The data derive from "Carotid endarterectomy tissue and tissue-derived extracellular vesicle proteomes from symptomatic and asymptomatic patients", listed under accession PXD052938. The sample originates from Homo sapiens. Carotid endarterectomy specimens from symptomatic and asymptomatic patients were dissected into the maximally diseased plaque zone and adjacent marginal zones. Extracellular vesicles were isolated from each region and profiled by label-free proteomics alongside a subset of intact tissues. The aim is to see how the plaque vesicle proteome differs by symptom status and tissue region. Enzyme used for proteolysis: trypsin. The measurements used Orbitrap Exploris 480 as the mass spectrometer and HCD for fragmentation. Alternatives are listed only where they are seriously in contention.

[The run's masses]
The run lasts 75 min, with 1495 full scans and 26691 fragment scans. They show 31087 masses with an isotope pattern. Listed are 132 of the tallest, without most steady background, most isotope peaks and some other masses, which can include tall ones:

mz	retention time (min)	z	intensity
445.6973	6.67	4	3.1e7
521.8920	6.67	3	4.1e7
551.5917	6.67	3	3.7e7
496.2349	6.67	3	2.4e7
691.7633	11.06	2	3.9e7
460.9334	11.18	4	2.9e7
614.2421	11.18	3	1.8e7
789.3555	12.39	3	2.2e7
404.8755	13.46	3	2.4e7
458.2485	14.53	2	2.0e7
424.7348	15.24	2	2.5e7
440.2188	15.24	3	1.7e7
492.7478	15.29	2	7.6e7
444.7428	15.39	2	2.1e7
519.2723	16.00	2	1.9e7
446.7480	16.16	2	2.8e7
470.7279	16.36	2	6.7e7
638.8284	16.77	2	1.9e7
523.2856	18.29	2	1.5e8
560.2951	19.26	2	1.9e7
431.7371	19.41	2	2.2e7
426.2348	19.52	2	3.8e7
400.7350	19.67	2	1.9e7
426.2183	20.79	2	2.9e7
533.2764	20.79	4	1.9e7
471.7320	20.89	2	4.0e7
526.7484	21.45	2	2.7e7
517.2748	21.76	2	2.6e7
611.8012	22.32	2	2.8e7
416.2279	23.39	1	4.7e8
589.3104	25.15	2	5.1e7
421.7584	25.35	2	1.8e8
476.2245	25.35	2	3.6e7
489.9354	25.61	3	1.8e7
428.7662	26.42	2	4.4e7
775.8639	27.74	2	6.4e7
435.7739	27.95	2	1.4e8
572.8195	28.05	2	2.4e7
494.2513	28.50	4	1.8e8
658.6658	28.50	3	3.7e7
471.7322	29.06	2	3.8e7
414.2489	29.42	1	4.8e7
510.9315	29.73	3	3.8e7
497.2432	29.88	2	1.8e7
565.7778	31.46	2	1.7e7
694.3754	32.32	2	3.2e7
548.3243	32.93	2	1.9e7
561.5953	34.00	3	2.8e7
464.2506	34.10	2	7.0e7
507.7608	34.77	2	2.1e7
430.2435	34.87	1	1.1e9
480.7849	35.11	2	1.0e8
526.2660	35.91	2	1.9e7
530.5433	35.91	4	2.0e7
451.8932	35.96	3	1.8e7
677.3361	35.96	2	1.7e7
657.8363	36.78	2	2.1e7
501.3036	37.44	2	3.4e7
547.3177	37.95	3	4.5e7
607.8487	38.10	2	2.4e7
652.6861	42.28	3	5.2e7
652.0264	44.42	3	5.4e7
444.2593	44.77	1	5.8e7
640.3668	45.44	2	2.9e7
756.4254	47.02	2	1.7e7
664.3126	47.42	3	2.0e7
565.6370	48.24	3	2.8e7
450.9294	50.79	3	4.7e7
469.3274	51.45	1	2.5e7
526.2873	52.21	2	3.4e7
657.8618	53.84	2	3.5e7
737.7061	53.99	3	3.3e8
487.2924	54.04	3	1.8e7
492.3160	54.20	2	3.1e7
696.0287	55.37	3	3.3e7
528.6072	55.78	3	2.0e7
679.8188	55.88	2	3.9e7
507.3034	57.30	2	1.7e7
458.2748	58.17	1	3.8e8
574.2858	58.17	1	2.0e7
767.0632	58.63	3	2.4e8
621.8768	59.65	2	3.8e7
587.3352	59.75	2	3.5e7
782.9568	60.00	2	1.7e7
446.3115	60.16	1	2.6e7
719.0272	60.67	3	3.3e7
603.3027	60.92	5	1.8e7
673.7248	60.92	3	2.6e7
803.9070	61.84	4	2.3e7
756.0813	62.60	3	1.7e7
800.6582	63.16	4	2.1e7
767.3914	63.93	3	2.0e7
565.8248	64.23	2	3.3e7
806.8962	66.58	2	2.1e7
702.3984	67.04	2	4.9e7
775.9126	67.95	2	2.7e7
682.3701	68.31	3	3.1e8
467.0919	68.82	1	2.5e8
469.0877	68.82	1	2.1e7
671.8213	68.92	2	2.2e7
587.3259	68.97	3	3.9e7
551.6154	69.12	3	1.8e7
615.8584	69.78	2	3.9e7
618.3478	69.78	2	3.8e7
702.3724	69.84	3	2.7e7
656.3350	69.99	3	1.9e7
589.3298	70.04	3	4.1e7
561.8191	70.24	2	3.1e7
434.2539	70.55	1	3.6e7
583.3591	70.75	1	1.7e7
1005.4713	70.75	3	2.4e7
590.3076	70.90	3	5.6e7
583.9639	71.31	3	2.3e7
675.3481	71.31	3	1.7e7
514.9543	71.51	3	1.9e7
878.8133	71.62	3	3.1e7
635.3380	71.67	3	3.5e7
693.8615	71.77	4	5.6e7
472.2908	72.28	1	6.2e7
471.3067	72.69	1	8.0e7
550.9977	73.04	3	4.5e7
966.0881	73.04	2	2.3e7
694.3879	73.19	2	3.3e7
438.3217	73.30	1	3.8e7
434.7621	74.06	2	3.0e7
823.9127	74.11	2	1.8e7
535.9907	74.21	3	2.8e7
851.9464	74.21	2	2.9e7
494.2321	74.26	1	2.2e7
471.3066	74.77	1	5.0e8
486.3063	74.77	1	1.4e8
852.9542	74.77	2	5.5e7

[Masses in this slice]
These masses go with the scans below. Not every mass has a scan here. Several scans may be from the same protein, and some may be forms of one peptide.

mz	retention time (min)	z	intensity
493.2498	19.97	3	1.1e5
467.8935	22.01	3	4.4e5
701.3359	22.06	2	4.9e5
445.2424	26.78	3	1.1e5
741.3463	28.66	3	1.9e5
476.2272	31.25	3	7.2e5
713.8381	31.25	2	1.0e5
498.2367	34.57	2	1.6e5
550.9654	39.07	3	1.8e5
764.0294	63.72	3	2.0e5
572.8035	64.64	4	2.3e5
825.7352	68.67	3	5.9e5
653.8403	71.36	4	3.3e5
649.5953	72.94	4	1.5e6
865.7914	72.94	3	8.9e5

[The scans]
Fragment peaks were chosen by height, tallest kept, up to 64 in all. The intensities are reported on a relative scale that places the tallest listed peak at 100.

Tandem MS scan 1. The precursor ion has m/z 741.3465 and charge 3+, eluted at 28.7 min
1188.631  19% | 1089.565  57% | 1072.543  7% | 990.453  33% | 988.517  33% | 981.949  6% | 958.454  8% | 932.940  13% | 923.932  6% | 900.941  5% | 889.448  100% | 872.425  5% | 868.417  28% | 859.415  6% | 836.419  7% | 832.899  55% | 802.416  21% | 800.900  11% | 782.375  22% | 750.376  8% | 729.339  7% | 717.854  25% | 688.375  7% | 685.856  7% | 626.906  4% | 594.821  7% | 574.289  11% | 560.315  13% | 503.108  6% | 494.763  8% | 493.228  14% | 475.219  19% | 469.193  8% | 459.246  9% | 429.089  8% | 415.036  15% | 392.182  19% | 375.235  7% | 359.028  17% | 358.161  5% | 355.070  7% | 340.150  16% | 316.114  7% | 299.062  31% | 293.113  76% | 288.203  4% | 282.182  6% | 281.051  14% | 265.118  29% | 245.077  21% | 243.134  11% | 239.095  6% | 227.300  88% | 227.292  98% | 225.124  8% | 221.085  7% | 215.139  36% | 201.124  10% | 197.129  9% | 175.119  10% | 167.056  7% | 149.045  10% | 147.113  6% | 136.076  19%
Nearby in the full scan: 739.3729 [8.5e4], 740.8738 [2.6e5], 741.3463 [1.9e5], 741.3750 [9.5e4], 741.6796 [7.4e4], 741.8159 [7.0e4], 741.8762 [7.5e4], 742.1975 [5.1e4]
Assignment: ELDEATESNEAM(+15.99)GREVNALK (probable)
Protein: Myosin-11 (MYH11, P35749)
What each peak is: 147.113 y1; 215.139 a2; 225.124 b2-H2O; 243.134 b2; 316.114 int(DEA); 340.150 b3-H2O; 358.161 b3; 469.193 b4-H2O; 685.856 y13-CH4SO^2; 717.854 y13^2; 750.376 y14-CH4SO^2; 782.375 y14^2; 800.900 y15-CH4SO^2; 832.899 y15^2; 836.419 y16-CH4SO^2; 859.415 y16-H2O^2; 868.417 y16^2; 900.941 y17-CH4SO^2; 923.932 y17-H2O^2; 932.940 y17^2; 958.454 y18-CH4SO^2; 990.453 y18^2
Likely also present: YEVTVSNQGQSLR (2+, m/z 740.87): 175.119 y1; 288.203 y2; 293.113 b2; 375.235 y3; 392.182 b3; 493.228 b4; 560.315 y5; 688.375 y6; 802.416 y7; 889.448 y8; 988.517 y9; 1089.565 y10; 1188.631 y11

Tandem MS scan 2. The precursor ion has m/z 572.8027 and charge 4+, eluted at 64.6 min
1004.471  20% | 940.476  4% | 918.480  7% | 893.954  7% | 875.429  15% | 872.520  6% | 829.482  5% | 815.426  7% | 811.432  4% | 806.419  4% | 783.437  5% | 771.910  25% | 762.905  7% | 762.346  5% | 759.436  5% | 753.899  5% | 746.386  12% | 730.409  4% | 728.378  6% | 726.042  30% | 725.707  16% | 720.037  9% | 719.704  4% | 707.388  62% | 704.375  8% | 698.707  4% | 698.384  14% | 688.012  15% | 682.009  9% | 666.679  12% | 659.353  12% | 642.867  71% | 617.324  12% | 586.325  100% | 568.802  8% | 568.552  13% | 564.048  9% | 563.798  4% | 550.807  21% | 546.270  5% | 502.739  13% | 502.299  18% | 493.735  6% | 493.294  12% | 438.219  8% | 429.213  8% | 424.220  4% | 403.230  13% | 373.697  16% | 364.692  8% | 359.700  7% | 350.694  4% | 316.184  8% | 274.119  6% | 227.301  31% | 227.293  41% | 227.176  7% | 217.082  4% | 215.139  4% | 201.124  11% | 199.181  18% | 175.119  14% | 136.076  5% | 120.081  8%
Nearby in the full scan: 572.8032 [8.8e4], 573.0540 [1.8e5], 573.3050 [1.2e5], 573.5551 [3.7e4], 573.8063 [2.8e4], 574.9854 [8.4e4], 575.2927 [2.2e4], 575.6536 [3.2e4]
Assignment: LLRM(+15.99)ESEELADRVLDVVER (secure)
Protein: Ectonucleoside triphosphate diphosphohydrolase 1 (ENTPD1, P49961)
What each peak is: 175.119 y1; 199.181 a2; 217.082 int(ES); 227.176 b2; 364.692 b6-H2O^2; 373.697 b6^2; 403.230 y3; 429.213 b7-H2O^2; 438.219 b7^2; 493.294 y8^2; 493.735 b8-H2O^2; 502.299 y4; 502.739 b8^2; 546.270 int(LRM(+15.99)E); 550.807 y9^2; 568.552 parent-NH3^4; 568.802 parent-NH3^4 M+1; 586.325 y10^2; 617.324 y5; 642.867 y11^2; 659.353 b5; 688.012 y17^3; 698.384 y12-H2O^2; 707.388 y12^2; 725.707 y18^3; 726.042 y18^3 M+1; 728.378 b6-H2O; 730.409 y6; 746.386 b6; 762.905 y13-H2O^2; 771.910 y13^2; 806.419 y14-H2O^2; 811.432 b7-CH4SO; 815.426 y14^2; 829.482 y7; 875.429 b7; 893.954 b15^2; 940.476 b8-CH4SO; 1004.471 b8

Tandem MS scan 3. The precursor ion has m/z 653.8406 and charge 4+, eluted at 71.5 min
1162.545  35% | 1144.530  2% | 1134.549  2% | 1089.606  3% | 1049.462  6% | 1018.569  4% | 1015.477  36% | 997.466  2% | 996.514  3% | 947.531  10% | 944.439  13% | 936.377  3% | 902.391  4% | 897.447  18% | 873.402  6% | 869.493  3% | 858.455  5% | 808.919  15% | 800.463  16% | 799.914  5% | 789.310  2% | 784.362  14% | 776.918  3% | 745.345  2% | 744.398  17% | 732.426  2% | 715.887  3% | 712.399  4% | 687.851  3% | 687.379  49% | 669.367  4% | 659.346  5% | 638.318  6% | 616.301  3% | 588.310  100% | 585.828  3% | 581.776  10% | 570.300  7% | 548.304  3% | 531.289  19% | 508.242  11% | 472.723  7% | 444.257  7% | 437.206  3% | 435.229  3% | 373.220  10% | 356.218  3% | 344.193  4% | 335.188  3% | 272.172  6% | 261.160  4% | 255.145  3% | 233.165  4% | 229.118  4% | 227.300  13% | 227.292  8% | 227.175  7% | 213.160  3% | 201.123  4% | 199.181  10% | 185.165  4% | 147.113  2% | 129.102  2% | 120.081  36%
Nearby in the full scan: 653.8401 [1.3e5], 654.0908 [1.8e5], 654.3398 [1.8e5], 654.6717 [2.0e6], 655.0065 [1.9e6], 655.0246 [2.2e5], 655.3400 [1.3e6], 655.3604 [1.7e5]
Assignment: VIHDN(+0.98)FGIVEGLM(+15.99)TTVHAITATQK (probable)
Protein: Glyceraldehyde-3-phosphate dehydrogenase (GAPDH, P04406)
What each peak is: 120.081 F immonium; 129.102 y1-H2O; 147.113 y1; 185.165 a2; 213.160 b2; 548.304 y5; 585.828 y11^2; 659.346 y12^2; 712.399 y14-CH4SO^2; 715.887 y13^2; 732.426 y7; 744.398 y14^2; 776.918 y15-CH4SO^2; 784.362 b7; 799.914 y15-H2O^2; 808.919 y15^2; 858.455 y16^2; 869.493 y8; 897.447 b8; 996.514 b9

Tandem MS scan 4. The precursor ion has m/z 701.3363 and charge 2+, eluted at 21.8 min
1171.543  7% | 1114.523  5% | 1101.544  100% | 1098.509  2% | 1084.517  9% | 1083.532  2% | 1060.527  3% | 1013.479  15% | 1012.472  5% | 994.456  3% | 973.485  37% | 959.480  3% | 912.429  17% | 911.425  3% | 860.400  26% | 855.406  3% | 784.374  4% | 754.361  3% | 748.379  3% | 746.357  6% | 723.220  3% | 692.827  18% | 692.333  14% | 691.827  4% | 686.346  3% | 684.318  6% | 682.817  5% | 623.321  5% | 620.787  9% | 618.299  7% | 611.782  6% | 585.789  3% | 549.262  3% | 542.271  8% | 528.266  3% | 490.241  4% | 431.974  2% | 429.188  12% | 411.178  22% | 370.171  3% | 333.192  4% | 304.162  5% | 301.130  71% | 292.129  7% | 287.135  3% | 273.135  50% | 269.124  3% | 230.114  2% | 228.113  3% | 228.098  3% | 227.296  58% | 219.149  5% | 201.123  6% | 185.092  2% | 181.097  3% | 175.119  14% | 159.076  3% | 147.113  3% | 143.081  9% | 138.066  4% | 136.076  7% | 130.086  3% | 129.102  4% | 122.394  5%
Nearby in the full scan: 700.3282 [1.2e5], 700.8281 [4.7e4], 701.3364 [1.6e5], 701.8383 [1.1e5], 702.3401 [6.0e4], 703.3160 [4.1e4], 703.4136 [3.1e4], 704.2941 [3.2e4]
Assignment: HYQINQQWER (secure)
Protein: Fibronectin (FN1, P02751)
What each peak is: 136.076 Y immonium; 175.119 y1; 273.135 a2; 287.135 y2-NH3; 292.129 int(YQ); 301.130 b2; 304.162 y2; 411.178 b3-H2O; 429.188 b3; 490.241 y3; 542.271 b4; 618.299 y4; 692.333 parent-H2O^2; 692.827 parent-NH3^2; 746.357 y5; 784.374 b6; 860.400 y6; 912.429 b7; 973.485 y7; 1083.532 y8-H2O; 1084.517 y8-NH3; 1098.509 b8; 1101.544 y8

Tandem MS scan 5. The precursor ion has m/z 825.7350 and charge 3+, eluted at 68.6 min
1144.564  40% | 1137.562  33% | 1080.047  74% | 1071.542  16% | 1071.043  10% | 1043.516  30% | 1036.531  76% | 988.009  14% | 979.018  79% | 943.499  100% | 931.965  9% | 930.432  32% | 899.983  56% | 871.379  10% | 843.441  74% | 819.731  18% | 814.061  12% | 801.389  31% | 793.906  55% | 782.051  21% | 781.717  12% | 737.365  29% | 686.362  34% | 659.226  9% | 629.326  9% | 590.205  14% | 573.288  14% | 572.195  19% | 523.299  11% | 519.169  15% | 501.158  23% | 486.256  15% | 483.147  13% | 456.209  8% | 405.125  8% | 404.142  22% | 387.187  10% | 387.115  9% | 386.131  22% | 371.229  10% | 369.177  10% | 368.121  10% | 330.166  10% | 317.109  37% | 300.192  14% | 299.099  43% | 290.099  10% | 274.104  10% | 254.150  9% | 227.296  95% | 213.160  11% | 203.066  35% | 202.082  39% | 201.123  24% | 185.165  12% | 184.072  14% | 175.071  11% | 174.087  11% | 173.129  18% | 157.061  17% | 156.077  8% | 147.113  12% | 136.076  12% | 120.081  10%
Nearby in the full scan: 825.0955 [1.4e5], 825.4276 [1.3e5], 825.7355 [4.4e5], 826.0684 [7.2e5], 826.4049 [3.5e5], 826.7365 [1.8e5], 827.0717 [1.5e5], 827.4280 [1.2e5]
Assignment: GGSDSDASLVITDLTLEDYGRYK (secure)
Protein: Hyaluronan and proteoglycan link protein 1 (HAPLN1, P10915)
What each peak is: 136.076 Y immonium; 147.113 y1; 173.129 int(SL-CO); 174.087 a3; 175.071 int(SD-CO); 184.072 b3-H2O; 185.165 int(LV-CO); 201.123 int(SL); 202.082 b3; 203.066 int(SD); 213.160 int(LV); 274.104 int(SDA); 290.099 int(SDS); 299.099 b4-H2O; 300.192 int(SLV); 317.109 b4; 330.166 int(ITD); 371.229 int(ASLV); 386.131 b5-H2O; 387.187 int(DASL); 404.142 b5; 405.125 int(SDSD); 501.158 b6-H2O; 519.169 b6; 523.299 y4; 572.195 b7-H2O; 590.205 b7; 629.326 y10^2; 659.226 b8-H2O; 686.362 y5; 737.365 y12^2; 793.906 y13^2; 801.389 y6; 819.731 parent-H2O^3; 843.441 y14^2; 871.379 b10-H2O; 899.983 y15^2; 930.432 y7; 943.499 y16^2; 979.018 y17^2; 1036.531 y18^2; 1043.516 y8; 1071.043 y19-H2O^2; 1071.542 y19-NH3^2; 1080.047 y19^2; 1137.562 y20^2; 1144.564 y9

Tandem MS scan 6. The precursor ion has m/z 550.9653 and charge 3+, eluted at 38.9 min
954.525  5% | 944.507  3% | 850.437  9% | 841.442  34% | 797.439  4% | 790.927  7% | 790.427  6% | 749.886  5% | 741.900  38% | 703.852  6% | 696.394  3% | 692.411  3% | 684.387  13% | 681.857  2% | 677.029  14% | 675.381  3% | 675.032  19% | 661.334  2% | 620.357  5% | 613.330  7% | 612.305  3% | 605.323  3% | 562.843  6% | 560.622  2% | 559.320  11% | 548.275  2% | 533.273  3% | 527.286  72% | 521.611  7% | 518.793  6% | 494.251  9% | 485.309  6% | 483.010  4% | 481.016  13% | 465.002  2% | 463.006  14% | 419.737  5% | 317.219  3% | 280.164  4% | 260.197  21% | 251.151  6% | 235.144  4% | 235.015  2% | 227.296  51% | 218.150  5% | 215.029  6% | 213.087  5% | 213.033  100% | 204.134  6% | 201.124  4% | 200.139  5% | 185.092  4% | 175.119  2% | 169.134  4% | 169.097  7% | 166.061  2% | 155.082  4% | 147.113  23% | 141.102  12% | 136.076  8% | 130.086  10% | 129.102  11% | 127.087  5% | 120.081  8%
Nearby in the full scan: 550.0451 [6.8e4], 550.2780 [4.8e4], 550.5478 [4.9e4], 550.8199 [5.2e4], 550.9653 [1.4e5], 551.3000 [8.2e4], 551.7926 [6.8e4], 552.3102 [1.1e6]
Assignment: APDQDEIQRLPGLAK (secure)
Protein: Lysosomal protective protein (CTSA, P10619)
What each peak is: 129.102 y1-H2O; 130.086 y1-NH3; 141.102 a2; 147.113 y1; 169.097 b2; 200.139 y2-H2O; 201.124 y2-NH3; 218.150 y2; 485.309 y5; 527.286 y14^3; 562.843 y10^2; 620.357 y11^2; 675.381 y12-H2O^2; 684.387 y12^2; 741.900 y13^2; 790.427 y14^2; 790.927 y14^2 M+1

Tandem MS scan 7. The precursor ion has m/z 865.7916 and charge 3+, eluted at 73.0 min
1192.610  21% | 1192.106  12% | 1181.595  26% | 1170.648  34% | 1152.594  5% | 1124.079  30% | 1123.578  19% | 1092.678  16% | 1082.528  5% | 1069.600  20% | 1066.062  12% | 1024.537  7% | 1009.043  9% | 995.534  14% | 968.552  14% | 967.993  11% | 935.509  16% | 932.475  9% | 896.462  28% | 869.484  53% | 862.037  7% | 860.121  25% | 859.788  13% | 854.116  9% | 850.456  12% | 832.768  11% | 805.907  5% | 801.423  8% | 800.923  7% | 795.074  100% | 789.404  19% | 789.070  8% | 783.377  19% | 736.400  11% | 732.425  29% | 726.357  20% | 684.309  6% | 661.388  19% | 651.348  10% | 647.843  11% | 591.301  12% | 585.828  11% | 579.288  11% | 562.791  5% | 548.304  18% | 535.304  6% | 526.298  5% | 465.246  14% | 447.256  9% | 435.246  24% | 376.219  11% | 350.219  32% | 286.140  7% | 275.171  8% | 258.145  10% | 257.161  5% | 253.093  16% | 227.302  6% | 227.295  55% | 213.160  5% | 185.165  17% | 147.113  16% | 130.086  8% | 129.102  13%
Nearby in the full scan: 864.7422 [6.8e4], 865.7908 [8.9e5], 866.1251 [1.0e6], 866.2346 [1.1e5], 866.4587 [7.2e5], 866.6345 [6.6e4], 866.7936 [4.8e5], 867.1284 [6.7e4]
Relative to scan 3, this peptide measures about 16.98 Da lighter. The peaks in common include scan 3's b2, y1, y5, y7, y8 and y11^2.
Assignment: VIHDNFGIVEGLMTTVHAITATQK (secure)
Protein: Glyceraldehyde-3-phosphate dehydrogenase (GAPDH, P04406)
What each peak is: 129.102 y1-H2O; 130.086 y1-NH3; 147.113 y1; 185.165 a2; 213.160 b2; 253.093 int(HD); 257.161 y2-H2O; 258.145 y2-NH3; 275.171 y2; 286.140 int(VEG); 350.219 b3; 376.219 y3; 435.246 y8^2; 447.256 y4; 465.246 b4; 526.298 y10-H2O^2; 535.304 y10^2; 548.304 y5; 562.791 b10^2; 579.288 b5; 585.828 y11^2; 591.301 b11^2; 647.843 b12^2; 651.348 y12^2; 661.388 y6; 726.357 b6; 732.425 y7; 736.400 y14^2; 783.377 b7; 795.074 y22^3; 800.923 y15^2; 801.423 y15^2 M+1; 832.768 y23^3; 850.456 y16^2; 859.788 parent-H2O^3; 860.121 parent-NH3^3; 869.484 y8; 896.462 b8; 932.475 b17^2; 935.509 y18^2; 967.993 b18^2; 968.552 y9; 995.534 b9; 1009.043 y19^2; 1024.537 b19^2; 1066.062 y20^2; 1069.600 y10; 1123.578 y21^2; 1124.079 y21^2 M+1; 1152.594 b22-NH3^2; 1170.648 y11; 1181.595 b11; 1192.106 y22^2; 1192.610 y22^2 M+1

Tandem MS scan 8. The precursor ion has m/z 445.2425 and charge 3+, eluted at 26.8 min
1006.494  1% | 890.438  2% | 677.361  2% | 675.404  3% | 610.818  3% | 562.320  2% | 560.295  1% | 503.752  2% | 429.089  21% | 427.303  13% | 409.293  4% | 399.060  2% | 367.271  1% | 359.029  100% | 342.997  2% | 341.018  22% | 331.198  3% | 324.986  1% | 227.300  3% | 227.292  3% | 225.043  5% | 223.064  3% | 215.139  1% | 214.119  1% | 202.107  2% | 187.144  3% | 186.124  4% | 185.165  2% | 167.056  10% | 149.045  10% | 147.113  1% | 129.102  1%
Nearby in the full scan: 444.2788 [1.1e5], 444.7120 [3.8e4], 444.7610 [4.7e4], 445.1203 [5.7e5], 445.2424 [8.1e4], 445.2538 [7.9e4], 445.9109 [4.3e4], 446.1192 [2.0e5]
Assignment: ITIFQERDPSK (probable)
Protein: Glyceraldehyde-3-phosphate dehydrogenase (GAPDH, P04406)
What each peak is: 129.102 y1-H2O; 147.113 y1; 187.144 a2; 215.139 b2; 331.198 y3; 503.752 y8^2; 560.295 y9^2; 610.818 y10^2; 1006.494 y8

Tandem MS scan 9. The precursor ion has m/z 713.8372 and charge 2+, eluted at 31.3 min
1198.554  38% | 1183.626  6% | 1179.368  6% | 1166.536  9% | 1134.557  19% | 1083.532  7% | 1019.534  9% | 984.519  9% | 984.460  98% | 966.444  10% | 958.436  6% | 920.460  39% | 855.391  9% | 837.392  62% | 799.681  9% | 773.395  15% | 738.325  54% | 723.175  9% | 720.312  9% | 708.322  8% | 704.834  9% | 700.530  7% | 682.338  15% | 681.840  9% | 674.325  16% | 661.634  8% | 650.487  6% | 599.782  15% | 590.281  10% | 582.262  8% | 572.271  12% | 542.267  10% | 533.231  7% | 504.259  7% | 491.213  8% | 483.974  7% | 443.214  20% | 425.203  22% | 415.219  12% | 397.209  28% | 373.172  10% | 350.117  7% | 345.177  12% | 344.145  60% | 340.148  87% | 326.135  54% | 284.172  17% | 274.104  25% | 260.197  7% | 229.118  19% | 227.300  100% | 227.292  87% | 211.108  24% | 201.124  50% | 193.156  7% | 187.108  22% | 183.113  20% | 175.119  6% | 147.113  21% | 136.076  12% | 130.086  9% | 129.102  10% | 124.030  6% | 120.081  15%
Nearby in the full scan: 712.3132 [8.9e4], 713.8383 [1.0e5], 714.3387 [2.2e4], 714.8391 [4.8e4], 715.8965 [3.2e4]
Assignment: EVDVFVSM(+15.99)GYHK (secure)
Protein: Hyaluronan and proteoglycan link protein 1 (HAPLN1, P10915)
What each peak is: 120.081 F immonium; 129.102 y1-H2O; 130.086 y1-NH3; 136.076 Y immonium; 147.113 y1; 187.108 int(VS); 201.124 a2; 211.108 b2-H2O; 229.118 b2; 284.172 y2; 326.135 b3-H2O; 344.145 b3; 415.219 a4; 425.203 b4-H2O; 443.214 b4; 504.259 y4; 542.267 y9^2; 572.271 b5-H2O; 590.281 b5; 599.782 y10^2; 674.325 y6-CH4SO; 681.840 parent-CH4SO^2; 682.338 parent-CH4SO^2 M+1; 704.834 parent-H2O^2; 720.312 y6-H2O; 738.325 y6; 773.395 y7-CH4SO; 837.392 y7; 920.460 y8-CH4SO; 966.444 y8-H2O; 984.460 y8; 1019.534 y9-CH4SO; 1083.532 y9; 1134.557 y10-CH4SO; 1198.554 y10

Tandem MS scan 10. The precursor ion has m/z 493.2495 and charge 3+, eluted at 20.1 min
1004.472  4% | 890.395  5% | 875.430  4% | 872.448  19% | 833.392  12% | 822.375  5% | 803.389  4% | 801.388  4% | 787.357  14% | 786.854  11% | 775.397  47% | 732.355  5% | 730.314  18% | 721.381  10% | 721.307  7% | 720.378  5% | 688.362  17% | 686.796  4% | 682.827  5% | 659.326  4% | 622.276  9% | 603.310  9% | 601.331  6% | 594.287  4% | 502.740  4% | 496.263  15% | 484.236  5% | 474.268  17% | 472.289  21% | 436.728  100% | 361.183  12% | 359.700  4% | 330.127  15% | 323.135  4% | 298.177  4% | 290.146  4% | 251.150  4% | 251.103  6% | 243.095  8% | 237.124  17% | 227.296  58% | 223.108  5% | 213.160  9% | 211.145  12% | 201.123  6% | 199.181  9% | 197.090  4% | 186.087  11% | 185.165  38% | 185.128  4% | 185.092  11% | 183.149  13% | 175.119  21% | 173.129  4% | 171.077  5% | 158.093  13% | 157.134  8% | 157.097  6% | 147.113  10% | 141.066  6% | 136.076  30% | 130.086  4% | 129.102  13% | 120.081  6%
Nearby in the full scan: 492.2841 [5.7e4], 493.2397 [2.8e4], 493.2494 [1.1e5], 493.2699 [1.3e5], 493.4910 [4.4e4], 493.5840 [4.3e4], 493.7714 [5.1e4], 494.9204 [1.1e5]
Relative to scan 2, the neutral mass is about 810.46 Da lighter. The peaks in common include scan 2's b7, b8, b8^2 and y1.
Assignment: LLRM(+15.99)ESEELADR (probable)
Protein: Ectonucleoside triphosphate diphosphohydrolase 1 (ENTPD1, P49961)
What each peak is: 158.093 y1-NH3; 175.119 y1; 199.181 a2; 290.146 y2; 361.183 y3; 474.268 y4; 502.740 b8^2; 603.310 y5; 682.827 y11^2; 732.355 y6; 875.430 b7; 1004.472 b8
Likely also present: LPSSEPLSR (2+, m/z 493.27): 211.145 b2; 298.177 b3; 472.289 y4; 601.331 y5; 688.362 y6; 775.397 y7; 872.448 y8

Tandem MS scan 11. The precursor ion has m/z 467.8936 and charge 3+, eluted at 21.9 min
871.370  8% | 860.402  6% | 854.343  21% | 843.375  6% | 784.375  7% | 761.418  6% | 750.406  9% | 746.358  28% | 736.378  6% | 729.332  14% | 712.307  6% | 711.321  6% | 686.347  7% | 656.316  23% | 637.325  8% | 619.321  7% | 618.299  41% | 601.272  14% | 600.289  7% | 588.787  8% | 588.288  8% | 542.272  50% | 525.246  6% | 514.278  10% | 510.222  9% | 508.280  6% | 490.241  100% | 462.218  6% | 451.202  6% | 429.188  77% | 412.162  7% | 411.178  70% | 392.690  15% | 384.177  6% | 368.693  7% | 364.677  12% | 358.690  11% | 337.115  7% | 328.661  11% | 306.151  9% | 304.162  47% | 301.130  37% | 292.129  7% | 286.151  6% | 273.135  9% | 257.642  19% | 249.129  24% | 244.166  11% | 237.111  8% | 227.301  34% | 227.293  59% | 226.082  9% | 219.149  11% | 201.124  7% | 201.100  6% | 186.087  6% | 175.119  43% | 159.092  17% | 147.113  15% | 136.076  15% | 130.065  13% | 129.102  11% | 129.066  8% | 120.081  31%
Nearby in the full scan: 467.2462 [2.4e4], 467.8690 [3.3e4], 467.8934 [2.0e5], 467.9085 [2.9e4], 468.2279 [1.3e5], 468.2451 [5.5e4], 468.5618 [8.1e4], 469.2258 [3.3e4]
The same neutral mass as scan 4, at another charge and at about the same time. The peaks in common include scan 4's b4, b6, y1, y2, y3, y4, y5 and y6.
Assignment: HYQINQQWER (secure)
Protein: Fibronectin (FN1, P02751)
What each peak is: 136.076 Y immonium; 159.092 W immonium; 175.119 y1; 237.111 y3-NH3^2; 273.135 a2; 286.151 y2-H2O; 292.129 int(YQ); 301.130 b2; 304.162 y2; 328.661 b5^2; 364.677 y5-H2O^2; 384.177 b6-NH3^2; 392.690 b6^2; 411.178 b3-H2O; 412.162 b3-NH3; 429.188 b3; 462.218 parent-NH3^3; 490.241 y3; 514.278 a4; 525.246 b4-NH3; 542.272 b4; 600.289 y4-H2O; 601.272 y4-NH3; 618.299 y4; 656.316 b5; 729.332 y5-NH3; 746.358 y5; 784.375 b6; 843.375 y6-NH3; 860.402 y6

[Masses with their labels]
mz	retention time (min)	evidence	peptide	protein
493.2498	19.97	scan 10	LLRM(+15.99)ESEELADR	ENTPD1
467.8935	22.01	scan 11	HYQINQQWER	FN1
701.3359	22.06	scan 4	HYQINQQWER	FN1
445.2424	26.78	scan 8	ITIFQERDPSK	GAPDH
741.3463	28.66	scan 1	ELDEATESNEAM(+15.99)GREVNALK	MYH11
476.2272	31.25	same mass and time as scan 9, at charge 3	EVDVFVSM(+15.99)GYHK	HAPLN1
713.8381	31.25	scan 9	EVDVFVSM(+15.99)GYHK	HAPLN1
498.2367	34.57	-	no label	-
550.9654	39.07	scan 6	APDQDEIQRLPGLAK	CTSA
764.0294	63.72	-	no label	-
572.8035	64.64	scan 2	LLRM(+15.99)ESEELADRVLDVVER	ENTPD1
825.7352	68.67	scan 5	GGSDSDASLVITDLTLEDYGRYK	HAPLN1
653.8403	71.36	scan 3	VIHDN(+0.98)FGIVEGLM(+15.99)TTVHAITATQK	GAPDH
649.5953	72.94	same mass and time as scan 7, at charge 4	VIHDNFGIVEGLMTTVHAITATQK	GAPDH
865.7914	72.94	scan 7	VIHDNFGIVEGLMTTVHAITATQK	GAPDH

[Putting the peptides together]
- Scans 2 and 10: 2 peptides of Ectonucleoside triphosphate diphosphohydrolase 1 (ENTPD1, P49961). These scans cover residues 136-154 of its 510 residues.
- Scans 3, 7 and 8: 2 peptides of Glyceraldehyde-3-phosphate dehydrogenase (GAPDH, P04406). These scans cover residues 74-84 and 163-186 of its 335 residues.
- Scans 5 and 9: 2 peptides of Hyaluronan and proteoglycan link protein 1 (HAPLN1, P10915). These scans cover residues 91-102 and 116-138 of its 354 residues.